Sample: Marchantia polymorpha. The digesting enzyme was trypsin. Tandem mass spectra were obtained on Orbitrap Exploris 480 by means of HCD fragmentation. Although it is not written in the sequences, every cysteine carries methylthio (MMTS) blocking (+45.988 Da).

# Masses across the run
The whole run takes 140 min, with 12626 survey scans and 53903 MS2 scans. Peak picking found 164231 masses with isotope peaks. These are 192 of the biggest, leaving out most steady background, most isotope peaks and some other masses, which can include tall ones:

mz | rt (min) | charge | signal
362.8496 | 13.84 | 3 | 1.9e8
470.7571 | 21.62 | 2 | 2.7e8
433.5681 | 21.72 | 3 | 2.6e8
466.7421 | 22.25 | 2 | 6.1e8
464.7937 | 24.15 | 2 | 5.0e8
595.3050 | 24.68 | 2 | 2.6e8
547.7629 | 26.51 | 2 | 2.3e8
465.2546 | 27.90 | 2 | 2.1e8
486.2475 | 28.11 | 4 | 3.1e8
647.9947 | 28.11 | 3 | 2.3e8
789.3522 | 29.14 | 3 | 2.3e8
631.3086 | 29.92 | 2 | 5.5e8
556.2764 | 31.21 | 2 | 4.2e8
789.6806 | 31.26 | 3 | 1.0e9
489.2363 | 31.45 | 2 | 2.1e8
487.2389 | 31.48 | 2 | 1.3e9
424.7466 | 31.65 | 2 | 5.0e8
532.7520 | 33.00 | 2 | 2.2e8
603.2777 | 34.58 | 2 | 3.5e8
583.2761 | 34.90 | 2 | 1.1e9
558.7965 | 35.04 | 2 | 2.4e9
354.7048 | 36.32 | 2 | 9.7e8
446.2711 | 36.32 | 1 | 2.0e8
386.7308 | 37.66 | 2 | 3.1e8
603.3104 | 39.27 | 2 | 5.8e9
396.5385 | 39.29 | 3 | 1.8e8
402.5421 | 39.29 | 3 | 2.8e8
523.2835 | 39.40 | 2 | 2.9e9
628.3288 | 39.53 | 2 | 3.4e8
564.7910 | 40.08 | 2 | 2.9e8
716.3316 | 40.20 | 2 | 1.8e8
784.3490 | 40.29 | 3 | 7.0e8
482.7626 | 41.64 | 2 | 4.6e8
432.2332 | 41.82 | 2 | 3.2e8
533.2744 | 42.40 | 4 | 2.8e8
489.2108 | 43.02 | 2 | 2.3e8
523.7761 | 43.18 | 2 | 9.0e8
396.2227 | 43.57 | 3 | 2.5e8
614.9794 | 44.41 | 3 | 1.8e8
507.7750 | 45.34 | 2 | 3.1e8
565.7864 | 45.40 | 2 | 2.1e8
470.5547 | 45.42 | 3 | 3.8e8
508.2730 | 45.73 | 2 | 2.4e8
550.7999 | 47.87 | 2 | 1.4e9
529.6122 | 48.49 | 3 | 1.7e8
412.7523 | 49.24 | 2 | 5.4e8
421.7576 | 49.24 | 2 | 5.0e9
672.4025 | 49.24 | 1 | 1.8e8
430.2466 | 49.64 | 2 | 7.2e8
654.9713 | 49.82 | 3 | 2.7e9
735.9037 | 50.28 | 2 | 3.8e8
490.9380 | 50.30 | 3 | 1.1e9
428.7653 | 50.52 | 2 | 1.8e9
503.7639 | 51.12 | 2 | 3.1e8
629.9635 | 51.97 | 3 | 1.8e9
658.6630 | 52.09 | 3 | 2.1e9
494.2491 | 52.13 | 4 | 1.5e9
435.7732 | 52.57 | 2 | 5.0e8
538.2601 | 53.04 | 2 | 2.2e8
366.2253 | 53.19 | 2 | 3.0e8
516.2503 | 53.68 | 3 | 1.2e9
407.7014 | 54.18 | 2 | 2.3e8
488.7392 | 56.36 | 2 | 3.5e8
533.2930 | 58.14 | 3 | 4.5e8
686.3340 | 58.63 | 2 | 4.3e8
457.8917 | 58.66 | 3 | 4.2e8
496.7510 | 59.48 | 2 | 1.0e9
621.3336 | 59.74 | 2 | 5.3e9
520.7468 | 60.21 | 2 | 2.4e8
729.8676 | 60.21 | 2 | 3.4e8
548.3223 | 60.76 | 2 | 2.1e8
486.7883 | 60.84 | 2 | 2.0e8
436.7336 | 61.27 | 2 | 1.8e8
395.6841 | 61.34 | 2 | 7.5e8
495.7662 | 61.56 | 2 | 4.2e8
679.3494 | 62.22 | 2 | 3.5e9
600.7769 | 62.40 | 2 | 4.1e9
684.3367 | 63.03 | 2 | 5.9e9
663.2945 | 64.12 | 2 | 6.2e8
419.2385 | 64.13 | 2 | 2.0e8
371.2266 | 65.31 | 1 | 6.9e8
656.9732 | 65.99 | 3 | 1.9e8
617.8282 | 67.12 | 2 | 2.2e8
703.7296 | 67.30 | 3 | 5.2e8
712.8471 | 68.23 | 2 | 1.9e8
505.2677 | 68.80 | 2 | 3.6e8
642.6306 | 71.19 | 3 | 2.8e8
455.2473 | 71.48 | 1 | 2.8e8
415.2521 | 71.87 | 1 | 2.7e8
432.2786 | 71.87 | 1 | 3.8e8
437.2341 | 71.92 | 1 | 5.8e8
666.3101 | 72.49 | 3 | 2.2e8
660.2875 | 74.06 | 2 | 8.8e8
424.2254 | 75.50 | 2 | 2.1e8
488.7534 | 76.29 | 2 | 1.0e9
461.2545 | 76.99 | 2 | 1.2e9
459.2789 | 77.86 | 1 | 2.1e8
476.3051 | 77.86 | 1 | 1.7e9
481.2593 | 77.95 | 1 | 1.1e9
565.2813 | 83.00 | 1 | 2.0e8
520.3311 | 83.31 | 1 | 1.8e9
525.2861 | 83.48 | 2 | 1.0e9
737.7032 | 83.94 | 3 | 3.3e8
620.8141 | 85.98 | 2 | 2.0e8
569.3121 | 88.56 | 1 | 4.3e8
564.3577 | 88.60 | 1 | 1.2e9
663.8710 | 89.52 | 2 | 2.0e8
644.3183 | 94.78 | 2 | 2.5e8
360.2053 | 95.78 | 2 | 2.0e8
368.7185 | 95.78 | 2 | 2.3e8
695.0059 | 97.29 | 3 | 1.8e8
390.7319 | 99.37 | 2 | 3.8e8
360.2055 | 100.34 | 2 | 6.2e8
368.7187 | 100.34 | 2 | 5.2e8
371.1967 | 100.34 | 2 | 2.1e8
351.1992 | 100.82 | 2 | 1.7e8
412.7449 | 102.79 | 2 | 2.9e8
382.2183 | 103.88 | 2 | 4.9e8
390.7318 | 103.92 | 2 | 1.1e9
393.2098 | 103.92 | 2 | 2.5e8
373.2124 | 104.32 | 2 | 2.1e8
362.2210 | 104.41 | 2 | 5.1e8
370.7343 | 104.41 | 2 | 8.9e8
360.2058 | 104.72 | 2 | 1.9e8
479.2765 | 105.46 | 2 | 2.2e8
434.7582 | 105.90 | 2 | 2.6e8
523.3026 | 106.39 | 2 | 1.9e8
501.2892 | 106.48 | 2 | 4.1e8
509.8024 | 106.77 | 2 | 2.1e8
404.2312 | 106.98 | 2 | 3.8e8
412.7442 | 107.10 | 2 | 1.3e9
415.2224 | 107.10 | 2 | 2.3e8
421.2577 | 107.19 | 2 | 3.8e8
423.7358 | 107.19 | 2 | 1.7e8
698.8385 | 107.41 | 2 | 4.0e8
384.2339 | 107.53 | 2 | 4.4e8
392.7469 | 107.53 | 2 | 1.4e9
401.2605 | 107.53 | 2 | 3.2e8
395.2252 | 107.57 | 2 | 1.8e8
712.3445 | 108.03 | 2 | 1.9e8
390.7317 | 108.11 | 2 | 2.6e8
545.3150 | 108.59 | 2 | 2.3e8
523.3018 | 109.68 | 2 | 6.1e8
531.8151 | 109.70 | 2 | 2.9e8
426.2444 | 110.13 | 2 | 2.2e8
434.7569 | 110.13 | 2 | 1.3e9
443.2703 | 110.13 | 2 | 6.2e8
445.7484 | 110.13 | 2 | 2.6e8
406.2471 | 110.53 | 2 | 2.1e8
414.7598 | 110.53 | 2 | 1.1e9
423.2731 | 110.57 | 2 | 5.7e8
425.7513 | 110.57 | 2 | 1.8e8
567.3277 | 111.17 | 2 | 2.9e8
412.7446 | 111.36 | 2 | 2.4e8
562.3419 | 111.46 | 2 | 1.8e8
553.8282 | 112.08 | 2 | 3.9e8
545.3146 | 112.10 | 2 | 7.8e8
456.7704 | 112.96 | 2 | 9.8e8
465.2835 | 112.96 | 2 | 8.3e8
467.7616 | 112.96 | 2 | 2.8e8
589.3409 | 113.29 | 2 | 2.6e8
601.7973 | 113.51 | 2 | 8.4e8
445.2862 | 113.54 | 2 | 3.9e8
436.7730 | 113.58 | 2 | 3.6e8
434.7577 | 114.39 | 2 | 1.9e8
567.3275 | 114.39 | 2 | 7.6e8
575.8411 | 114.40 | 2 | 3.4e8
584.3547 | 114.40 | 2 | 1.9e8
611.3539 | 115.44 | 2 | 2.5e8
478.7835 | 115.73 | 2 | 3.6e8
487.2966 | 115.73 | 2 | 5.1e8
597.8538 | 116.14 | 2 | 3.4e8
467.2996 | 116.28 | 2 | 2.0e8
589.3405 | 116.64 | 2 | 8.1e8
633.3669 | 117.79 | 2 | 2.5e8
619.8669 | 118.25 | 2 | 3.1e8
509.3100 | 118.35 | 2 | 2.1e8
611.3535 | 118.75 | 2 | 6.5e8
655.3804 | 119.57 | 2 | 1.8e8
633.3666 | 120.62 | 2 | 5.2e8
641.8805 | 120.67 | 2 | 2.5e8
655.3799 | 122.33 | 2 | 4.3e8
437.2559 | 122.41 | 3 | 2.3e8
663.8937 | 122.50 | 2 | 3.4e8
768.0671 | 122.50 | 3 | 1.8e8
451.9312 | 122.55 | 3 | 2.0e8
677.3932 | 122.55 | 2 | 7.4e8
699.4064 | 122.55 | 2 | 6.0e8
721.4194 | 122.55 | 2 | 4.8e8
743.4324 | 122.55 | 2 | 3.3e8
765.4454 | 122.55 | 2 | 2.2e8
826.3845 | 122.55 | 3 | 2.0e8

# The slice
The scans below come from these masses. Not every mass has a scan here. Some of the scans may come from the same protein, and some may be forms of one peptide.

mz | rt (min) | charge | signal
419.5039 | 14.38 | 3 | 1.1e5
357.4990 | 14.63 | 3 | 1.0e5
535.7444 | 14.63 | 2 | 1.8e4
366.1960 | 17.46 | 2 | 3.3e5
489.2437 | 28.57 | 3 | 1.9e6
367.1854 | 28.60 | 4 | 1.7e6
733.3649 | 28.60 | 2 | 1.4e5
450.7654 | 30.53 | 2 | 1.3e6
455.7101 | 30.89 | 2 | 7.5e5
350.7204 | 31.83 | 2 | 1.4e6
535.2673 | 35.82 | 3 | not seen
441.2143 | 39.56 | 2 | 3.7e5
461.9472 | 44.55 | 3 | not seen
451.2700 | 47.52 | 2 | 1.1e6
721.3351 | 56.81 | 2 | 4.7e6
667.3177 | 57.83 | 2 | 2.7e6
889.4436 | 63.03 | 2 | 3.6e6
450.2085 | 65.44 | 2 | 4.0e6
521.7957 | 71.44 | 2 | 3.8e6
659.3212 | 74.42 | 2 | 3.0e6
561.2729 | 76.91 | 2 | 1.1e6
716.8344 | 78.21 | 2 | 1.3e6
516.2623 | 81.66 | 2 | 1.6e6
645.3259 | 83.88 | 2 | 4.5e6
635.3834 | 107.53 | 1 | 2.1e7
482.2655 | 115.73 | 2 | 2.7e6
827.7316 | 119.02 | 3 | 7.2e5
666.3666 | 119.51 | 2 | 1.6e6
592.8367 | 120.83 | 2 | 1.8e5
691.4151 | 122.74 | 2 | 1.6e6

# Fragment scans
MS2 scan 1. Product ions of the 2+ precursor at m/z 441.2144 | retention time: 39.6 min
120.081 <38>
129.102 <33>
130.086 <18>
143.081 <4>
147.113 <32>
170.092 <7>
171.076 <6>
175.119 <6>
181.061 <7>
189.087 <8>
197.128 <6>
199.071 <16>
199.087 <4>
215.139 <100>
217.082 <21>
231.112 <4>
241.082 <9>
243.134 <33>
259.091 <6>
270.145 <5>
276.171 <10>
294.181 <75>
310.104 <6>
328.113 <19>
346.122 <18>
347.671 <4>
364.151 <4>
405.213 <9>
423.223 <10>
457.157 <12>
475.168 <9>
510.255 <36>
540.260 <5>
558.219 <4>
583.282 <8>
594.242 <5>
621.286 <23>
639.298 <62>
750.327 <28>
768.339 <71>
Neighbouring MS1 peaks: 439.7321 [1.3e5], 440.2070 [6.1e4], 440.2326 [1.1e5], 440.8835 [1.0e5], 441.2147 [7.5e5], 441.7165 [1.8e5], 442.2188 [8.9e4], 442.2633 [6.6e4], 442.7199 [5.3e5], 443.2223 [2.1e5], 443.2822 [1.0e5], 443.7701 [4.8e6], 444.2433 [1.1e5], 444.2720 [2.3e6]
Assigned peaks: a2 (215.14), y2 (294.18), y6 (768.34), y5 (639.30), immonium F (120.08), y4 (510.26), y1-H2O (129.10), b2 (243.13), y1 (147.11), y6-H2O (750.33), y5-H2O (621.29), internal-ES (217.08), internal-EES-H2O (328.11), internal-EES (346.12), y1-NH3 (130.09), internal-ES-H2O (199.07), y2-H2O (276.17), y3 (423.22), y3-H2O (405.21), internal-EE-H2O (241.08), internal-EESE (475.17), internal-ES-CO (189.09), internal-EE (259.09), internal-SEF (364.15)
Proposed peptides:
* LEESEFK (prob. 99%)
From: Amino acid permease/ SLC12A domain-containing protein (Mp_5g00360, A0AAF6BDF2)

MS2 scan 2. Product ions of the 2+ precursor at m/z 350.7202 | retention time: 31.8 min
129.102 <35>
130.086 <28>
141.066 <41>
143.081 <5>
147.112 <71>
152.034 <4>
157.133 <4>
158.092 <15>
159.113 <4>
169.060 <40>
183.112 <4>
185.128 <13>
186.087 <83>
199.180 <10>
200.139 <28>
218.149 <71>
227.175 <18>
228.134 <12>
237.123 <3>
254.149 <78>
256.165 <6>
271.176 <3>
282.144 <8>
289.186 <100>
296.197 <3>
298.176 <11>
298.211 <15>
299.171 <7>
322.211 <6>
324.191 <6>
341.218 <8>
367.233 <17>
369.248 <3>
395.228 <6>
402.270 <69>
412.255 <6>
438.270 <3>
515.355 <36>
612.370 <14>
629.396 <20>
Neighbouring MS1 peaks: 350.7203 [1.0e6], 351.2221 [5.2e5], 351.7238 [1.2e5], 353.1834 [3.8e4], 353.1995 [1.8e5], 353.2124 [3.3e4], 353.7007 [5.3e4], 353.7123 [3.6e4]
Assigned peaks: y3 (289.19), b2 (186.09), y2 (218.15), y1 (147.11), y4 (402.27), b2-NH3 (169.06), y5 (515.36), y1-H2O (129.10), y1-NH3 (130.09), y2-H2O (200.14), y6 (629.40), internal-IL (227.18), a2 (158.09), internal-ILA (298.21), y6-NH3 (612.37), internal-LA (185.13), internal-NI (228.13), internal-IL-CO (199.18), internal-NIL (341.22), b3-NH3 (282.14), b3 (299.17), b4-NH3 (395.23), internal-LAA (256.17), b4 (412.26), internal-AA (143.08), internal-LA-CO (157.13), internal-ILAA (369.25), a3 (271.18)
Proposed peptides:
* ANILAAK (prob. 95%)
From: T-complex protein 1 subunit epsilon (AXG93_392s1240, A0A176WSJ9)

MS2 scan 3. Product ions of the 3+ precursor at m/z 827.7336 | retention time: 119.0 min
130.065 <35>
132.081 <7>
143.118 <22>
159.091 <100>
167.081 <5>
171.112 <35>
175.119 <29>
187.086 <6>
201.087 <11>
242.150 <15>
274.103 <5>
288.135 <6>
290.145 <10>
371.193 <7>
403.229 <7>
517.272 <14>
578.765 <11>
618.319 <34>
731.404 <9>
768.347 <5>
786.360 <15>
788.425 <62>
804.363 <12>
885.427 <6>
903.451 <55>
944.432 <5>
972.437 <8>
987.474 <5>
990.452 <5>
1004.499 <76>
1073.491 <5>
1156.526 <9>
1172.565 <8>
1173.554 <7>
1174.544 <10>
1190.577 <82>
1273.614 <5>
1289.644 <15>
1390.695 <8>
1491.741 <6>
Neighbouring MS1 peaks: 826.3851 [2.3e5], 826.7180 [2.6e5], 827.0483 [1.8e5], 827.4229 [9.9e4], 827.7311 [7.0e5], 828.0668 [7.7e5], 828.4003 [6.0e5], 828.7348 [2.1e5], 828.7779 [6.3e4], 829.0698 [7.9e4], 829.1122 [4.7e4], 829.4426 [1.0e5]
Assigned peaks: immonium W (159.09), y10 (1190.58), y9 (1004.50), y7 (788.43), y8 (903.45), b2 (171.11), y5 (618.32), y1 (175.12), a2 (143.12), b3 (242.15), y11 (1289.64), b9-H2O (786.36), y4 (517.27), internal-AE (201.09), b12-H2O (1174.54), y2 (290.15), y6 (731.40), y10-H2O (1172.57), b10-H2O (972.44), y12 (1390.70), y10-NH3 (1173.55), y3 (403.23), b4 (371.19), internal-TW (288.14), y13 (1491.74), internal-TDG (274.10), b13-H2O (1273.61), b11-H2O (1073.49), b10 (990.45), y9-NH3 (987.47)
Proposed peptides:
* VAAESSTGTWTTVWTDGLTNLDR (prob. 99%)
From: Ribulose bisphosphate carboxylase large chain (rbcL, P06292)

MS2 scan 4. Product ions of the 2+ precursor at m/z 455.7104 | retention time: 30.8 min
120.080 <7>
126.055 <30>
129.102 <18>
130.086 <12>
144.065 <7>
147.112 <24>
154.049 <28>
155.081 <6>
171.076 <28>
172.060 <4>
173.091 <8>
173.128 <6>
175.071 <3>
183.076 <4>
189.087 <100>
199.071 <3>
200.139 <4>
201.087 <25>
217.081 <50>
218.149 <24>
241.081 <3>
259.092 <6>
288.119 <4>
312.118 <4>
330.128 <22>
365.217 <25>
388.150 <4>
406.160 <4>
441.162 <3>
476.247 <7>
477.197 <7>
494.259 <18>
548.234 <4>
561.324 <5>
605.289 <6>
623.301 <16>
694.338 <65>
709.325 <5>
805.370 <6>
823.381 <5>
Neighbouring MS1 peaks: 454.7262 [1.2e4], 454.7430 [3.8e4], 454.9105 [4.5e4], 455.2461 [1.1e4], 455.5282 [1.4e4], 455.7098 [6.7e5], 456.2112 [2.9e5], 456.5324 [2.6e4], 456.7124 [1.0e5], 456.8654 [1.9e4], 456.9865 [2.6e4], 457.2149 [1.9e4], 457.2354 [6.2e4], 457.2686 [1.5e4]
Assigned peaks: a2 (189.09), y6 (694.34), b2 (217.08), y3 (365.22), internal-EA (201.09), y2 (218.15), y1 (147.11), internal-EAE (330.13), y4 (494.26), y1-H2O (129.10), y5 (623.30), y1-NH3 (130.09), internal-EA-CO (173.09), immonium F (120.08), y4-H2O (476.25), internal-AEEF (477.20), y5-H2O (605.29), internal-EE (259.09), y7-H2O (805.37), y7 (823.38), internal-EEF (406.16), internal-EEF-H2O (388.15), y2-H2O (200.14), internal-EAE-H2O (312.12), internal-EA-H2O (183.08), b3 (288.12), internal-EE-H2O (241.08), b2-H2O (199.07)
Proposed peptides:
* SEAEEFAK (prob. 99%)
From: AB hydrolase-1 domain-containing protein (MARPO_0030s0015, A0A2R6X835)

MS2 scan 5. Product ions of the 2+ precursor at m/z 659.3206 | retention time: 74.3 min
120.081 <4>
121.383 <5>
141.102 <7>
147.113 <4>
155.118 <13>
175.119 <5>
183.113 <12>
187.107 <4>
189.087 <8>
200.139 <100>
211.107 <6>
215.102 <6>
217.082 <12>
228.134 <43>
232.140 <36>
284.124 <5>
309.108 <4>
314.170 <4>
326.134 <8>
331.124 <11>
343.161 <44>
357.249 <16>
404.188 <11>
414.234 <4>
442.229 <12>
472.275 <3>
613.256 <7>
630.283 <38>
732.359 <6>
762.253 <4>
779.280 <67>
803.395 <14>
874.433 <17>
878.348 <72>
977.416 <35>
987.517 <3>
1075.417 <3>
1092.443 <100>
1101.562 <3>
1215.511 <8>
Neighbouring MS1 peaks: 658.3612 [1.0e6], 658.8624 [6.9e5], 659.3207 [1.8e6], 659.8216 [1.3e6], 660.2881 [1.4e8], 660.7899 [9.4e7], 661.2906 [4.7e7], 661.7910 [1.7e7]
Assigned peaks: y8 (874.43), y3 (357.25), y7 (803.40), b2 (217.08), b3 (331.12), a2 (189.09), y6 (732.36), y1 (147.11), y4 (472.28), y10 (1101.56), y9 (987.52)
Proposed peptides:
* SENLAAMEDPLK (prob. 90%)
From: ATP-dependent Clp protease proteolytic subunit (AXG93_154s1140, A0A176VID4)

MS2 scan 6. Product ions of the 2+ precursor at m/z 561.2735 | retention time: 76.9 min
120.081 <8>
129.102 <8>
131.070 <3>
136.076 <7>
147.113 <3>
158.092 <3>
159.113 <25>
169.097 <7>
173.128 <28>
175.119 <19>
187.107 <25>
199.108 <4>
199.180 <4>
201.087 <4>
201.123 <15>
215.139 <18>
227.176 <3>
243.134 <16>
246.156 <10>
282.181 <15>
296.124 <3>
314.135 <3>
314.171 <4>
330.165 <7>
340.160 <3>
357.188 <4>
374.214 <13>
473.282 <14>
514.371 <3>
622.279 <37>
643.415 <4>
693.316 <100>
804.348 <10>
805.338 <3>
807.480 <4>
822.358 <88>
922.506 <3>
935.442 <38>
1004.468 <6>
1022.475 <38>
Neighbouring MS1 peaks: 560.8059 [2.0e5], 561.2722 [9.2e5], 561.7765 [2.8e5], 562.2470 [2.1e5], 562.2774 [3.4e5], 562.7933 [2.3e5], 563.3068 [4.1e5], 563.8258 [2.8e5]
Assigned peaks: y6 (693.32), y7 (822.36), y9 (1022.48), y8 (935.44), y5 (622.28), internal-SL-CO (173.13), b2 (187.11), a2 (159.11), y1 (175.12), internal-LE-CO (215.14), internal-LE (243.13), internal-SL (201.12), b3-H2O (282.18), y4 (473.28), y3 (374.21), y7-H2O (804.35), y2 (246.16), b2-H2O (169.10), internal-SLE (330.17), y9-H2O (1004.47), y3-NH3 (357.19), internal-LEA (314.17), internal-EA (201.09), y1-NH3 (158.09), y7-NH3 (805.34)
Proposed peptides:
* VSLEACVQAR (prob. 99%)
From: Ribulose bisphosphate carboxylase large chain (rbcL, P06292)

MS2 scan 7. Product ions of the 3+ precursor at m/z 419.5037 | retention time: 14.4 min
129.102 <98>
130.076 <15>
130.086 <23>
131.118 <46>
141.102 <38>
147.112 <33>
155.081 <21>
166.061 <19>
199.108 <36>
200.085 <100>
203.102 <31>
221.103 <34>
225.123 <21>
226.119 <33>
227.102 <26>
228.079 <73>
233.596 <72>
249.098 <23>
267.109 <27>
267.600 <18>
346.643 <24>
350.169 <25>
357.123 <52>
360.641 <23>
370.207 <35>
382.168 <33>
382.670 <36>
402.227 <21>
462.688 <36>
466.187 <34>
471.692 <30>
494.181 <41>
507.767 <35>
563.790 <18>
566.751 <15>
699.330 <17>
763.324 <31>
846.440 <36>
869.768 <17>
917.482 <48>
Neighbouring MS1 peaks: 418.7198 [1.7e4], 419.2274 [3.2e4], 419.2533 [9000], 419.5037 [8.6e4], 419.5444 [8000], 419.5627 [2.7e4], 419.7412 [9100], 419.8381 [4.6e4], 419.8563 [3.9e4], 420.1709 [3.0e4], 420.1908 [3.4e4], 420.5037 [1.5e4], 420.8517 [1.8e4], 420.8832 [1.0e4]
Assigned peaks: none made
Proposed peptides: no peptide assigned

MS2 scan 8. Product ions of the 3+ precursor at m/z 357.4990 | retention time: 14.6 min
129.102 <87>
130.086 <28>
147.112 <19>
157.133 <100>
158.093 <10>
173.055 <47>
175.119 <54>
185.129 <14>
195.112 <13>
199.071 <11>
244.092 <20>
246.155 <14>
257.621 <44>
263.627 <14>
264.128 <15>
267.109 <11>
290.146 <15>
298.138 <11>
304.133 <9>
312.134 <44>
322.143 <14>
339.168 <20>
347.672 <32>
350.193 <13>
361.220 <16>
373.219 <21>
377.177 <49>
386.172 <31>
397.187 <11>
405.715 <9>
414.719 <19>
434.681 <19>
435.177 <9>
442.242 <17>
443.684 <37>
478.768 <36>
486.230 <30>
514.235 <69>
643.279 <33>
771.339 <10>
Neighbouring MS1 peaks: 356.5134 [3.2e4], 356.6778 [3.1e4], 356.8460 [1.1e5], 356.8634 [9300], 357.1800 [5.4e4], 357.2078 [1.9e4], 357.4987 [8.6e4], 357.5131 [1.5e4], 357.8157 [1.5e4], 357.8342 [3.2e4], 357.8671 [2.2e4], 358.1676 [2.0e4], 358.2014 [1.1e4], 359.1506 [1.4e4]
Assigned peaks: a2 (157.13), y4 (514.24), y1 (175.12), y3 (377.18), internal-DG (173.06), y4++ (257.62), y8++ (443.68), y5 (643.28), y7++ (386.17), internal-DGA (244.09), b4-H2O (339.17), y8-H2O++ (434.68), y2 (290.15), y5++ (322.14), b2 (185.13), internal-EH (267.11), y1-NH3 (158.09), y7 (771.34), y8-NH3++ (435.18)
Proposed peptides:
* ALDGAEHSDR (prob. 99%)
From: 1,3-beta-glucan synthase (Mp_3g24830, A0AAF6B4H1)

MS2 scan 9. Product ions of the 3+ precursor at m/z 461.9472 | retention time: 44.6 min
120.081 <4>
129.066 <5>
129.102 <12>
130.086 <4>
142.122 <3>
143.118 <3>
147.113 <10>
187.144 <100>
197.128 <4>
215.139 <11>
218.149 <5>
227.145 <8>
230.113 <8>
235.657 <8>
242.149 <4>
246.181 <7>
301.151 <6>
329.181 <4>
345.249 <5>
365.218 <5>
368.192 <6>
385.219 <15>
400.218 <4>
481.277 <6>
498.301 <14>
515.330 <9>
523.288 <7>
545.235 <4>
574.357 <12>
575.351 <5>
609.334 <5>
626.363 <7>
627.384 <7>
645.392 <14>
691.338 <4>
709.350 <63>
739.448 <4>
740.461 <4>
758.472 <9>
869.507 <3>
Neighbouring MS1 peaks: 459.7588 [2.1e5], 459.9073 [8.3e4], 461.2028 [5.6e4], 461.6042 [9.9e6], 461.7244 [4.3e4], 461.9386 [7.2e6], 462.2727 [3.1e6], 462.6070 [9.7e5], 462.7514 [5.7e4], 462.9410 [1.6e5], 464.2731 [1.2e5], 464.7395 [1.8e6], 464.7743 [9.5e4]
Assigned peaks: b3 (385.22), b4 (498.30), y6 (645.39), y1-H2O (129.10), y5 (574.36), y1 (147.11), y7 (758.47), b5 (626.36), y2 (246.18), y6-H2O (627.38), b3-NH3 (368.19), b4-NH3 (481.28), internal-ATQ (301.15), b5-NH3 (609.33), y3 (345.25), internal-TQV (329.18), b2-H2O++ (120.08), y7-H2O (740.46), y1-NH3 (130.09), internal-ATQV (400.22), b6 (739.45), y8-NH3 (869.51)
Proposed peptides:
* KQQIQLATQVVK (prob. 99%)
From: T-complex protein 1 subunit epsilon (AXG93_392s1240, A0A176WSJ9)

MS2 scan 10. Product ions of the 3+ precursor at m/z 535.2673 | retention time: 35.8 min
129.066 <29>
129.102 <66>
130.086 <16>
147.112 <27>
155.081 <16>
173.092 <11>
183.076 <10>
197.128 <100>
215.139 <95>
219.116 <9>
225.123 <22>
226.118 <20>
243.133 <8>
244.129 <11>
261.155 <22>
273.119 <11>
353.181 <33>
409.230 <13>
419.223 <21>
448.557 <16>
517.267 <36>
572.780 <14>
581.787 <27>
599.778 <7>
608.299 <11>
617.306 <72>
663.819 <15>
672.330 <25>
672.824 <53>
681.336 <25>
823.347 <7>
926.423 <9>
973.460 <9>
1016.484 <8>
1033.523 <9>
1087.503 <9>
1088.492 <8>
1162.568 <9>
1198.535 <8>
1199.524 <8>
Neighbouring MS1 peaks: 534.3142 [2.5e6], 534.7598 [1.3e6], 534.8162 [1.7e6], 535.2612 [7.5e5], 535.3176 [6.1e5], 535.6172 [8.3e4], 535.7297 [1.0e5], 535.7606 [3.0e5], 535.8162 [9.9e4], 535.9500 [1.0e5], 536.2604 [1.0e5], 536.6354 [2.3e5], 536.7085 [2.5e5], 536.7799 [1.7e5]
Assigned peaks: a2 (215.14), y11++ (617.31), y1-H2O (129.10), y12-NH3++ (672.82), y9++ (517.27), b3-H2O (353.18), y1 (147.11), y10++ (581.79), y12++ (681.34), y2 (261.16), b2-H2O (225.12), y4 (419.22), y1-NH3 (130.09), y10-H2O++ (572.78), y7++ (409.23), y2-NH3 (244.13), y3-NH3++ (173.09), internal-GTN (273.12), y11-H2O++ (608.30), y9 (1033.52), y10 (1162.57), b8-NH3 (926.42), b2 (243.13)
Proposed peptides:
* EIQAETDRELGTNK (prob. 99%)
From: Dynamin-related protein 3A (MARPO_0069s0084, A0A2R6WPI9)

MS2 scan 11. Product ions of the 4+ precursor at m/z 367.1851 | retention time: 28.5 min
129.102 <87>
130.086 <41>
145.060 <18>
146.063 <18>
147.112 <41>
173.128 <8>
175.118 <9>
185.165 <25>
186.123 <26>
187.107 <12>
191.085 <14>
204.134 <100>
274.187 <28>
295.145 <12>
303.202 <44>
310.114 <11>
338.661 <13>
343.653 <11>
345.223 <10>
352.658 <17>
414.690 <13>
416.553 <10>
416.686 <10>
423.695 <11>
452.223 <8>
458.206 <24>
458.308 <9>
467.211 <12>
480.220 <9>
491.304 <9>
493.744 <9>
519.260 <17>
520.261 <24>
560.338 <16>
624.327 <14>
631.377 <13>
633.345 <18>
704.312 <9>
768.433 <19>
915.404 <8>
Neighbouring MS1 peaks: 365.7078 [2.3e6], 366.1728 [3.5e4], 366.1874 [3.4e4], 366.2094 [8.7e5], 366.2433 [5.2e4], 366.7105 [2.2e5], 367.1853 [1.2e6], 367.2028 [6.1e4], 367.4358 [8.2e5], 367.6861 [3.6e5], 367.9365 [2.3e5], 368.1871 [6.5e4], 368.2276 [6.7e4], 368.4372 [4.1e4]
Assigned peaks: y2 (204.13), y1-H2O (129.10), y3 (303.20), y1 (147.11), y1-NH3 (130.09), y2-H2O (186.12), y8 (768.43), internal-SG (145.06), y6 (560.34), y13++ (624.33), a2 (191.09), y7 (631.38), y2-NH3 (187.11), internal-GDH (310.11), y13+++ (416.55)
Proposed peptides:
* MSGGDHIHAGTVVGK (prob. 99%)
From: Ribulose bisphosphate carboxylase large chain (rbcL, P06292)

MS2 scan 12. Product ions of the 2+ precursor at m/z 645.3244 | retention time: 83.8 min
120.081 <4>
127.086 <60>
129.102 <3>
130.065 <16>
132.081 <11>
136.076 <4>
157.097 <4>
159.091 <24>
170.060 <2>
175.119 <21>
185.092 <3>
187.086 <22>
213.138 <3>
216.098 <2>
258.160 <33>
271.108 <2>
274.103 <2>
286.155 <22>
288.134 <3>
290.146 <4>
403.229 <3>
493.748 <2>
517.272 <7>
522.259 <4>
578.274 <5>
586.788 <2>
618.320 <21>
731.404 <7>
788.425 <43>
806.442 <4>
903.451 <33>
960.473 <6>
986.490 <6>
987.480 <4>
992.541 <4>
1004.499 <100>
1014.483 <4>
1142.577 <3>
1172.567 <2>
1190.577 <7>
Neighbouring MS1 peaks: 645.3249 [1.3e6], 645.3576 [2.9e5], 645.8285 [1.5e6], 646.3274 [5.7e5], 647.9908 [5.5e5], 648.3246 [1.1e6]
Against scan 3, the neutral mass is about 1191.54 Da lighter. Recurring here: scan 3's y3, y4, y5, y6, y7, y8, y9 and y10.
Assigned peaks: y9 (1004.50), y7 (788.43), a2 (258.16), y8 (903.45), immonium W (159.09), b2 (286.16), y5 (618.32), y1 (175.12), y4 (517.27), y10 (1190.58), y6 (731.40), y9-H2O (986.49), y9-NH3 (987.48), y2 (290.15), y3 (403.23), internal-WT (288.13), y10-H2O++ (586.79), internal-TDG (274.10), internal-TN (216.10), y10-H2O (1172.57), y9-H2O++ (493.75)
Proposed peptides:
* VWTDGLTNLDR (prob. 99%)
From: Ribulose bisphosphate carboxylase large chain (rbcL, P06292)

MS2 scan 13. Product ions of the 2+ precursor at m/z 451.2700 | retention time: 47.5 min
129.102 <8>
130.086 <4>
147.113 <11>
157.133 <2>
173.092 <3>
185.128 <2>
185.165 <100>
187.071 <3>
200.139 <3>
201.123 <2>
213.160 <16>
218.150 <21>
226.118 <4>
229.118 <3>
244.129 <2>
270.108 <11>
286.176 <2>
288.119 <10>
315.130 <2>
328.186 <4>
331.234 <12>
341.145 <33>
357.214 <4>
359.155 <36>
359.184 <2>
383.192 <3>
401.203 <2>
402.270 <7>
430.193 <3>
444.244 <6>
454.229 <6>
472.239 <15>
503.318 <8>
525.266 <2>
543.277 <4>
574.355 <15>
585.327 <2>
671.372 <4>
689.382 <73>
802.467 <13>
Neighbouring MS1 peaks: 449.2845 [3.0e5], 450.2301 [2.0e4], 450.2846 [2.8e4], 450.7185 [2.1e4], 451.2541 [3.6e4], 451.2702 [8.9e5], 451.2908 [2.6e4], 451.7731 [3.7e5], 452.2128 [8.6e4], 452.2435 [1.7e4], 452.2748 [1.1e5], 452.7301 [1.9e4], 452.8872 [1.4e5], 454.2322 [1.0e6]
Assigned peaks: a2 (185.17), y7 (689.38), internal-DATA (359.16), y2 (218.15), b2 (213.16), y6 (574.36), y8 (802.47), y3 (331.23), internal-DAT-H2O (270.11), y1 (147.11), internal-DAT (288.12), y1-H2O (129.10), y5 (503.32), y4 (402.27), y1-NH3 (130.09), internal-ATA-H2O (226.12), b3 (328.19), internal-ATAI (357.21), y7-H2O (671.37), y2-H2O (200.14), internal-DA (187.07), internal-ID (229.12), internal-AT (173.09), internal-TAI (286.18), internal-AI-CO (157.13), internal-IDAT (401.20), y2-NH3 (201.12), internal-AI (185.13), internal-ATA (244.13)
Proposed peptides:
* VIDATAIAK (prob. 99%)
From: Phosphate acetyltransferase (Mp_1g11710, A0AAF6AP36)

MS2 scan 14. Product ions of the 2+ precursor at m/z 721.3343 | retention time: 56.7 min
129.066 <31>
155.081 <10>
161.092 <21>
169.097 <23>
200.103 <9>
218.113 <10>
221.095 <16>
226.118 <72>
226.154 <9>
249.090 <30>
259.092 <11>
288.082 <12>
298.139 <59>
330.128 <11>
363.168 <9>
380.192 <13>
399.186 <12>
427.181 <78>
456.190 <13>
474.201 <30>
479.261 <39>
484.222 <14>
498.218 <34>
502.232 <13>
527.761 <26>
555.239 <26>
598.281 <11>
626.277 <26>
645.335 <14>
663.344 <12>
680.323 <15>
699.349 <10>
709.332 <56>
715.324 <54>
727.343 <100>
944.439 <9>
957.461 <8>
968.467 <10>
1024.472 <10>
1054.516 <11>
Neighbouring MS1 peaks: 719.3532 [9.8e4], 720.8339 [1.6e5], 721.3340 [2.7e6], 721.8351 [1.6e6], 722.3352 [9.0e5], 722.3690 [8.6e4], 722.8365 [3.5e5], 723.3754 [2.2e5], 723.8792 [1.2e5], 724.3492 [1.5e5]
Assigned peaks: b7 (727.34), internal-PAEE (427.18), internal-PAE (298.14), b7-H2O (709.33), y8 (715.32), internal-PQPGV (479.26), internal-PAEEA (498.22), b2 (249.09), b4 (474.20), internal-PAEEAG (555.24), y2 (161.09), a2 (221.10), internal-PQPG (380.19), b4-H2O (456.19), b7-CH4SO (663.34), internal-AEE (330.13), y3 (218.11), y11 (968.47), a7 (699.35), b10 (1024.47), y3-H2O (200.10)
Proposed peptides:
* M[Oxidation]TPQPGVPAEEAGAA (prob. 90%)
From: a variant or close relative of Ribulose bisphosphate carboxylase large chain (rbcL, P06292)

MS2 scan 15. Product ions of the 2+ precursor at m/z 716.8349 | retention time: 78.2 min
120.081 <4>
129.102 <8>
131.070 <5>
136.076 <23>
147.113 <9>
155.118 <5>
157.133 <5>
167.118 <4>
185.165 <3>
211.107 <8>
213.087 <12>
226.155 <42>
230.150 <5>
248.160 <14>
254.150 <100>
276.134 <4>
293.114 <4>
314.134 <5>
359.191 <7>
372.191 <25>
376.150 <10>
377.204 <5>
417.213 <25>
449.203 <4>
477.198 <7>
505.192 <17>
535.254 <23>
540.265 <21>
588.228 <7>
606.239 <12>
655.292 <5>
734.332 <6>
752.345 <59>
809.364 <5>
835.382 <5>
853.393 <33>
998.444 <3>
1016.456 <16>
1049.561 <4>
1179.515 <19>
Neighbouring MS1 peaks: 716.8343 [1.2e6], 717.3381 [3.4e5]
Assigned peaks: b2 (254.15), y6 (752.35), a2 (226.16), y7 (853.39), b3 (417.21), immonium Y (136.08), y4 (540.27), y9 (1179.52), internal-PDYE (505.19), y8 (1016.46), y2 (248.16), internal-PD (213.09), internal-PDYET (606.24), internal-PDY (376.15), y1 (147.11), y1-H2O (129.10), internal-YTPD (477.20), y3-H2O (359.19), y6-H2O (734.33), y5 (655.29), y3 (377.20), y7-H2O (835.38), internal-TPD (314.13), y2-H2O (230.15), internal-YE (293.11), y8-H2O (998.44)
Proposed peptides:
* [Delta:H(2)C(2)]-LNYYTPDYETK (prob. 85%)
From: a variant or close relative of Ribulose bisphosphate carboxylase large chain (rbcL, P06292)

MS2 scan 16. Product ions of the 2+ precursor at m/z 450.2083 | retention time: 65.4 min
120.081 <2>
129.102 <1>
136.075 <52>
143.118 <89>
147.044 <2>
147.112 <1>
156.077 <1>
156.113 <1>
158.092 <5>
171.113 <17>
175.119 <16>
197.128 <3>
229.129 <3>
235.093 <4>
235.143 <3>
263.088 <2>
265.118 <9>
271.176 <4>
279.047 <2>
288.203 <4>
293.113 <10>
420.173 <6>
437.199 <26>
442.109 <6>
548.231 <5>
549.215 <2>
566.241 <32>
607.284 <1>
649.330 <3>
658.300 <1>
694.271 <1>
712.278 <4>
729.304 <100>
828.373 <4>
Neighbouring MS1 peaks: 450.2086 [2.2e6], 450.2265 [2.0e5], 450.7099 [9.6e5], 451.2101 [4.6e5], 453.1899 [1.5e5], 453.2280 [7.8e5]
Assigned peaks: y5 (729.30), a2 (143.12), immonium Y (136.08), y4 (566.24), y3 (437.20), b2 (171.11), y1 (175.12), internal-YE (293.11), internal-YE-CO (265.12), y3-NH3 (420.17), internal-YEC (442.11), y4-H2O (548.23), y1-NH3 (158.09), y2 (288.20), y5-NH3 (712.28), y2-NH3 (271.18), internal-CL-CO (235.09), y6 (828.37), internal-CL (263.09), y4-NH3 (549.22), internal-EC (279.05)
Proposed peptides:
* AVYECLR (prob. 99%)
From: Ribulose bisphosphate carboxylase large chain (rbcL, P06292)

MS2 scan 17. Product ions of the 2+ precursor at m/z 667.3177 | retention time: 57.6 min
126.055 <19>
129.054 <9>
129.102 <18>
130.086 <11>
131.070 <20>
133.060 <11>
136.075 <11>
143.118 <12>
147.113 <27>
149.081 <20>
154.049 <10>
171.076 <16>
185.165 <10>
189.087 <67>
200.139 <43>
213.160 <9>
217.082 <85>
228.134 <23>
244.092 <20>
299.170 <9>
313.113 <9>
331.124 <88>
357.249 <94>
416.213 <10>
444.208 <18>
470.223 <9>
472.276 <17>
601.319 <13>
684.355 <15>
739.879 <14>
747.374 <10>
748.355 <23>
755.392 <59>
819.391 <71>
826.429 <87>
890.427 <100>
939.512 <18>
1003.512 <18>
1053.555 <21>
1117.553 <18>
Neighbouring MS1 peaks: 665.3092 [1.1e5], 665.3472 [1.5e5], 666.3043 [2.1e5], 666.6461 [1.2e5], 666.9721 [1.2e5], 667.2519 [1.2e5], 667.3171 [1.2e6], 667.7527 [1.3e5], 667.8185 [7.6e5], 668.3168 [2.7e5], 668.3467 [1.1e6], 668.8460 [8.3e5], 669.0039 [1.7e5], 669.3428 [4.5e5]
Against scan 5, this peptide measures about 15.99 Da heavier. Shared peaks include that scan's b2, b3, y1, y3 and y4. Moved by the same mass: that scan's y6 to 748.36, y7 to 819.39, y8 to 890.43, y9 to 1003.51, y10 to 1117.55.
Assigned peaks: y8 (890.43), y3 (357.25), b3 (331.12), y8-CH4SO (826.43), b2 (217.08), y7 (819.39), a2 (189.09), y7-CH4SO (755.39), internal-NL-CO (200.14), y1 (147.11), y6 (748.36), internal-NL (228.13), y10-CH4SO (1053.56), internal-EN (244.09), y1-H2O (129.10), y9 (1003.51), y10 (1117.55), y9-CH4SO (939.51), b4 (444.21), y4 (472.28), y6-CH4SO (684.36), y5 (601.32), y1-NH3 (130.09), a4 (416.21), b3-H2O (313.11), internal-NLA (299.17)
Proposed peptides:
* SENLAAM[Oxidation]EDPLK (prob. 99%)
From: ATP-dependent Clp protease proteolytic subunit (AXG93_154s1140, A0A176VID4)

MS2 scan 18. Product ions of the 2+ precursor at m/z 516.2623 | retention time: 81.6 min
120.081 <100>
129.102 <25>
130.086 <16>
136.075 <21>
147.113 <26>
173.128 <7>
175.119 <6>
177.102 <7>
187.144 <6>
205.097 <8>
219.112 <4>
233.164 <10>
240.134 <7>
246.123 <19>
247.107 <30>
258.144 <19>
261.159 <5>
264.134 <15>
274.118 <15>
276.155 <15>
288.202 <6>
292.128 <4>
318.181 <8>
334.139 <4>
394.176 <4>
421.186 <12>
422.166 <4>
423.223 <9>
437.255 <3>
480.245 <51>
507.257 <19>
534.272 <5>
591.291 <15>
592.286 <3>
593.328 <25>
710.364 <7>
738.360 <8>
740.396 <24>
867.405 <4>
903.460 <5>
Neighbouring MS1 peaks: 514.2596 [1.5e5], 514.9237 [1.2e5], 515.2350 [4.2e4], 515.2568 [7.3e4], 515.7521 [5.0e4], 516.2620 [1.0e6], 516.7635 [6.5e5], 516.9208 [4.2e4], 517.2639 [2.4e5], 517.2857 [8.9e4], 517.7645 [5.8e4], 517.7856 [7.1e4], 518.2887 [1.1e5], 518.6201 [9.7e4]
Assigned peaks: immonium F (120.08), y4 (480.25), y1 (147.11), y5 (593.33), y1-H2O (129.10), y6 (740.40), immonium Y (136.08), p-H2O++ (507.26), y2-H2O (258.14), y1-NH3 (130.09), y2 (276.16), b2-H2O (274.12), a2 (264.13), b5-H2O (591.29), b3-H2O (421.19), internal-FL-CO (233.16), y3 (423.22), internal-GF (205.10), b6-H2O (738.36), internal-FLG (318.18), internal-GF-CO (177.10), y7 (903.46), internal-FL (261.16), b4-H2O (534.27), b3-NH3 (422.17), internal-GFE (334.14), b7-H2O (867.41), b2 (292.13)
Proposed peptides:
* QYFLGFEK (prob. 99%)
From: Chlorophyll a-b binding protein, chloroplastic (AXG93_948s1250, A0A176VHT1)

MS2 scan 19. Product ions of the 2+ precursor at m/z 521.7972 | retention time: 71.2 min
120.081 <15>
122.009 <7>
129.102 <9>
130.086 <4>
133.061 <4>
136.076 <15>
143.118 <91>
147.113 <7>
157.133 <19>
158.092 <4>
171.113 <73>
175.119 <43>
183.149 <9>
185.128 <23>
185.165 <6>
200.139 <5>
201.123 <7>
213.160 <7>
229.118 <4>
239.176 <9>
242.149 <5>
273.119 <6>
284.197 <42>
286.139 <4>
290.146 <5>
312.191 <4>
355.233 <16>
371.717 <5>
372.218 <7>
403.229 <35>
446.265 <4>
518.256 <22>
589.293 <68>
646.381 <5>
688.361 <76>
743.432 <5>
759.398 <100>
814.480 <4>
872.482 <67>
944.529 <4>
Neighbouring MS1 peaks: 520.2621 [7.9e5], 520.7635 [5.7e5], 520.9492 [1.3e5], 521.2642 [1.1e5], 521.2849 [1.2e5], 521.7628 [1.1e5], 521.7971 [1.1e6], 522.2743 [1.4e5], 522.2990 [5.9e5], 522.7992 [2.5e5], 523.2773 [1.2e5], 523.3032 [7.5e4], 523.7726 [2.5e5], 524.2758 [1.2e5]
Assigned peaks: y7 (759.40), a2 (143.12), y6 (688.36), b2 (171.11), y5 (589.29), y8 (872.48), y1 (175.12), b3 (284.20), y3 (403.23), internal-LA (185.13), y4 (518.26), internal-LA-CO (157.13), b4 (355.23), internal-DL-CO (201.12), internal-VL (213.16), y2-NH3 (273.12), internal-VL-CO (185.17), internal-AVA (242.15), y2 (290.15), internal-VAD (286.14), y1-NH3 (158.09), internal-DL (229.12)
Proposed peptides:
* AVLAVADLDR (prob. 99%)
From: T-complex protein 1 subunit epsilon (AXG93_392s1240, A0A176WSJ9)

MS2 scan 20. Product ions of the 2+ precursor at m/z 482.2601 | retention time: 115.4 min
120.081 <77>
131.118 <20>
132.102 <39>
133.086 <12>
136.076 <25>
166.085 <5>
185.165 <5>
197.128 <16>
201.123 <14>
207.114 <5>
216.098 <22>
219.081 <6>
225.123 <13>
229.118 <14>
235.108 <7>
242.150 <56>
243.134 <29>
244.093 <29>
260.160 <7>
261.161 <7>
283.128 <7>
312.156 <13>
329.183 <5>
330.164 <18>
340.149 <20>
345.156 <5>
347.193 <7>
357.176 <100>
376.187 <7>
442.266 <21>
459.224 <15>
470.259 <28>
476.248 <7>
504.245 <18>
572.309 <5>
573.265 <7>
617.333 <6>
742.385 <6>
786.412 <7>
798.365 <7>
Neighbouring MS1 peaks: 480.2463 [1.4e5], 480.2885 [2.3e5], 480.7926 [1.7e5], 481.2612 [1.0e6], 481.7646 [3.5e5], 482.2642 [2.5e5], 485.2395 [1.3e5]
Assigned peaks: b3 (357.18), immonium F (120.08), b2 (242.15), y1 (132.10), y2-NH3 (243.13), internal-QD (244.09), b4 (470.26), internal-SQ (216.10), a4 (442.27), b3-NH3 (340.15), internal-QDIF (504.25), y3-NH3 (330.16), internal-DI-CO (201.12), internal-DI (229.12), b2-NH3 (225.12), internal-FS (235.11), internal-IF (261.16), y3 (347.19), internal-DIF (376.19), y2 (260.16), y4-H2O (476.25), b5 (617.33), internal-FS-CO (207.11), a3 (329.18)
Proposed peptides:
* LQDIFSQL (prob. 99%)
From: Dynamin-related protein 3A (MARPO_0069s0084, A0A2R6WPI9)

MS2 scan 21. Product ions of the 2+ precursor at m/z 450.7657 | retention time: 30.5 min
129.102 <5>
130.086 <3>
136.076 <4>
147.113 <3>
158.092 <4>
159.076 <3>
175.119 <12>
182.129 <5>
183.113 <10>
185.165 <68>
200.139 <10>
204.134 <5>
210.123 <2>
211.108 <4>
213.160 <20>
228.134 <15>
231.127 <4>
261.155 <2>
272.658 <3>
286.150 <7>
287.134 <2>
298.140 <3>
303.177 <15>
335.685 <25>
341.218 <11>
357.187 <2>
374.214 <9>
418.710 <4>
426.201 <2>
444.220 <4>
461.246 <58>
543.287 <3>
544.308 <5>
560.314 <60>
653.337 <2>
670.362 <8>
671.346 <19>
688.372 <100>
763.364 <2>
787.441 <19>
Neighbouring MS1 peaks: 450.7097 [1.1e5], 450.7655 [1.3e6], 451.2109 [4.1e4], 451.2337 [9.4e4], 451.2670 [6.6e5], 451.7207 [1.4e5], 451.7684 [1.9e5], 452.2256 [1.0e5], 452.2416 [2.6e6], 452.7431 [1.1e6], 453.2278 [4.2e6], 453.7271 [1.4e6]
Assigned peaks: y7 (688.37), a2 (185.17), y6 (560.31), y5 (461.25), y7-H2O++ (335.69), b2 (213.16), y7-NH3 (671.35), y8 (787.44), internal-VQ (228.13), y3 (303.18), y1 (175.12), b3 (341.22), internal-VQ-CO (200.14), y4 (374.21), y7-H2O (670.36), y3-NH3 (286.15), y5++ (231.13), y1-NH3 (158.09), y5-NH3 (444.22), internal-SA (159.08), y6-NH3 (543.29), y4-NH3 (357.19), internal-SAGA (287.13)
Proposed peptides:
* IVQVSAGAR (prob. 99%)
From: HECT domain-containing protein (Mp_4g10210, A0AAF6B8D2)

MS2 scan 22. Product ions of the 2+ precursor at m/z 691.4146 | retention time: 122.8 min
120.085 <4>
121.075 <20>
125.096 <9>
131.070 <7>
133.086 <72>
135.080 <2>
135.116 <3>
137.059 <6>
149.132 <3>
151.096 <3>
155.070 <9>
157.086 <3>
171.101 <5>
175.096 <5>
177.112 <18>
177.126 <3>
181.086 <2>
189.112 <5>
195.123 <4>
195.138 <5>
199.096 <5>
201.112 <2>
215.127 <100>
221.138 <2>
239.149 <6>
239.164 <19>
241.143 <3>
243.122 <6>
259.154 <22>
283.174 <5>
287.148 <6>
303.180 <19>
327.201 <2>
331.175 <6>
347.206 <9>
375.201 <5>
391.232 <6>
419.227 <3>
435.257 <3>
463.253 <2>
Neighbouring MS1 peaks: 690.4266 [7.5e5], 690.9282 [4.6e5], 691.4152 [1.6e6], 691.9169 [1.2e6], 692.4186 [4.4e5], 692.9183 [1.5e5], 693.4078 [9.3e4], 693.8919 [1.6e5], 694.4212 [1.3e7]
Assigned peaks: none made
Proposed peptides: not identified

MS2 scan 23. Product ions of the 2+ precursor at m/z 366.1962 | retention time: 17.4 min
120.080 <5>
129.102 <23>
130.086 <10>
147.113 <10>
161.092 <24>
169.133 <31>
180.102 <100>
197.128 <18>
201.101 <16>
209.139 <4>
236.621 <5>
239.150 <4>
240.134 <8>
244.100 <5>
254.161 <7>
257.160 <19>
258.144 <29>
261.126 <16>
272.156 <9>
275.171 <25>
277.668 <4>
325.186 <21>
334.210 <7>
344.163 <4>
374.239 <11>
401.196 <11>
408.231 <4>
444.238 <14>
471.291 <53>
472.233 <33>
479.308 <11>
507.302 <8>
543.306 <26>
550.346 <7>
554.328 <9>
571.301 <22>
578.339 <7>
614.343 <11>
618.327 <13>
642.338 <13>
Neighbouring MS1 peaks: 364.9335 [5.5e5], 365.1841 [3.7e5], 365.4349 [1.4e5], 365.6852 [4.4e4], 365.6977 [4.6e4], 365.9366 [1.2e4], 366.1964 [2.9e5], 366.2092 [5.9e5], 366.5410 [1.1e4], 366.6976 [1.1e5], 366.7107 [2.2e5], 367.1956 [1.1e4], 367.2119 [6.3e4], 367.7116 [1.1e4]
Assigned peaks: b4 (472.23), a5 (543.31), y2 (161.09), b5 (571.30), a4 (444.24), b6 (642.34), a6 (614.34), b3 (401.20), b5-CH4SO (507.30), b2 (254.16), b6-CH4SO (578.34), b4++ (236.62)
Proposed peptides:
* RPM[Oxidation]AVAA (prob. 75%)
From: ribulose-phosphate 3-epimerase (AXG93_763s1190, A0A176WRD6), if the peptide is right

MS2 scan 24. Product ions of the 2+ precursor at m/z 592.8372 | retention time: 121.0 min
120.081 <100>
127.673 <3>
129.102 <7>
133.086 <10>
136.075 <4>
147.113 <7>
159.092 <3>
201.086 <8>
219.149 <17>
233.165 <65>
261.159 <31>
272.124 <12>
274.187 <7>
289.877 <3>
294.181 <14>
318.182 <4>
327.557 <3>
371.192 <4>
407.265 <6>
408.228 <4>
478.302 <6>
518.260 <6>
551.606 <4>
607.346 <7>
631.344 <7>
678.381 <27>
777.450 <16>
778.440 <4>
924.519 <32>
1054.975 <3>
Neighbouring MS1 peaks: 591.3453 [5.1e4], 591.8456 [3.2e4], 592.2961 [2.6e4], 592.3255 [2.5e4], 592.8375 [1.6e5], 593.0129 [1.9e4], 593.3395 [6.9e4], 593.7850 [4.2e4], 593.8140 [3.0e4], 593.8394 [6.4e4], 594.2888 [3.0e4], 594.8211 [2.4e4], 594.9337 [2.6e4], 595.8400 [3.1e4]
Assigned peaks: immonium F (120.08), a2 (233.17), y8 (924.52), b2 (261.16), y6 (678.38), y7 (777.45), y2 (294.18), internal-AEA (272.12), internal-AE (201.09), y5 (607.35), y1-H2O (129.10), y1 (147.11), y4 (478.30), y3 (407.27), internal-VAEA (371.19), b3 (408.23), internal-FVA (318.18)
Proposed peptides:
* FLFVAEAIFK (prob. 70%)
* FLFVAEALFK (prob. 30%)
From: a variant or close relative of Ribulose bisphosphate carboxylase large chain (rbcL, P06292)

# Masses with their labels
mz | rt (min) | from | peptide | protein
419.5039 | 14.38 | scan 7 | unassigned | -
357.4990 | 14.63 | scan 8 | ALDGAEHSDR | 1,3-beta-glucan synthase (A0AAF6B4H1)
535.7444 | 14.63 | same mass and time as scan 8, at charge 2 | ALDGAEHSDR | 1,3-beta-glucan synthase (A0AAF6B4H1)
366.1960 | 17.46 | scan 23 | RPM[Oxidation]AVAA (uncertain) | ribulose-phosphate 3-epimerase (A0A176WRD6), if the peptide is right
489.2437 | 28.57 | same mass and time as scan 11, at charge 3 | MSGGDHIHAGTVVGK | rbcL
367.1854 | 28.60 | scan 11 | MSGGDHIHAGTVVGK | rbcL
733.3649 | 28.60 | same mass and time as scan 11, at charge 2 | MSGGDHIHAGTVVGK | rbcL
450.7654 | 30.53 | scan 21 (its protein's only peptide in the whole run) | IVQVSAGAR | HECT domain-containing protein (A0AAF6B8D2) (rests on one peptide)
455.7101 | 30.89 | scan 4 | SEAEEFAK | AB hydrolase-1 domain-containing protein (A0A2R6X835)
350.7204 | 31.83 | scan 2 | ANILAAK | T-complex protein 1 subunit epsilon (A0A176WSJ9)
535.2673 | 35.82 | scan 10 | EIQAETDRELGTNK | Dynamin-related protein 3A (A0A2R6WPI9)
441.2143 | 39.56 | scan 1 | LEESEFK | Amino acid permease/ SLC12A domain-containing protein (A0AAF6BDF2)
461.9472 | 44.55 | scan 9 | KQQIQLATQVVK | T-complex protein 1 subunit epsilon (A0A176WSJ9)
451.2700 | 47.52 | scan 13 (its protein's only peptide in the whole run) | VIDATAIAK | Phosphate acetyltransferase (A0AAF6AP36) (rests on one peptide)
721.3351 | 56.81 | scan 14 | M[Oxidation]TPQPGVPAEEAGAA | a variant or close relative of rbcL
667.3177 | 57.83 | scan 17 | SENLAAM[Oxidation]EDPLK | ATP-dependent Clp protease proteolytic subunit (A0A176VID4)
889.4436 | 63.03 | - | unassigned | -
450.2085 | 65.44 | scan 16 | AVYECLR | rbcL
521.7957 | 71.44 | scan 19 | AVLAVADLDR | T-complex protein 1 subunit epsilon (A0A176WSJ9)
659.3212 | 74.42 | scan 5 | SENLAAMEDPLK | ATP-dependent Clp protease proteolytic subunit (A0A176VID4)
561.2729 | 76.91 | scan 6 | VSLEACVQAR | rbcL
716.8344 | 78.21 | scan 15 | [Delta:H(2)C(2)]-LNYYTPDYETK | a variant or close relative of rbcL
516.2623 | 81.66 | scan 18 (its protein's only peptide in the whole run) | QYFLGFEK | Chlorophyll a-b binding protein, chloroplastic (A0A176VHT1) (rests on one peptide)
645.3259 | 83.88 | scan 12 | VWTDGLTNLDR | rbcL
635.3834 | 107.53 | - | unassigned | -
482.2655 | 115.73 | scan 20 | LQDIFSQL | Dynamin-related protein 3A (A0A2R6WPI9)
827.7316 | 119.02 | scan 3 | VAAESSTGTWTTVWTDGLTNLDR | rbcL
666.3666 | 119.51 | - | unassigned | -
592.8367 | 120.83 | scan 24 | FLFVAEAIFK (I or L uncertain) | a variant or close relative of rbcL
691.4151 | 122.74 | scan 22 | unassigned | -

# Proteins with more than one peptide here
- Scans 2, 9 and 19: 3 peptides of T-complex protein 1 subunit epsilon (AXG93_392s1240, A0A176WSJ9). These scans cover residues 32-38, 188-197 and 510-521 of its 535 residues.
- Scans 3, 6, 11, 12, 14, 15, 16 and 24: 8 peptides of Ribulose bisphosphate carboxylase large chain (rbcL, P06292) or of its close relatives.
- Scans 10 and 20: 2 peptides of Dynamin-related protein 3A (MARPO_0069s0084, A0A2R6WPI9). These scans cover residues 47-54 and 140-153 of its 875 residues.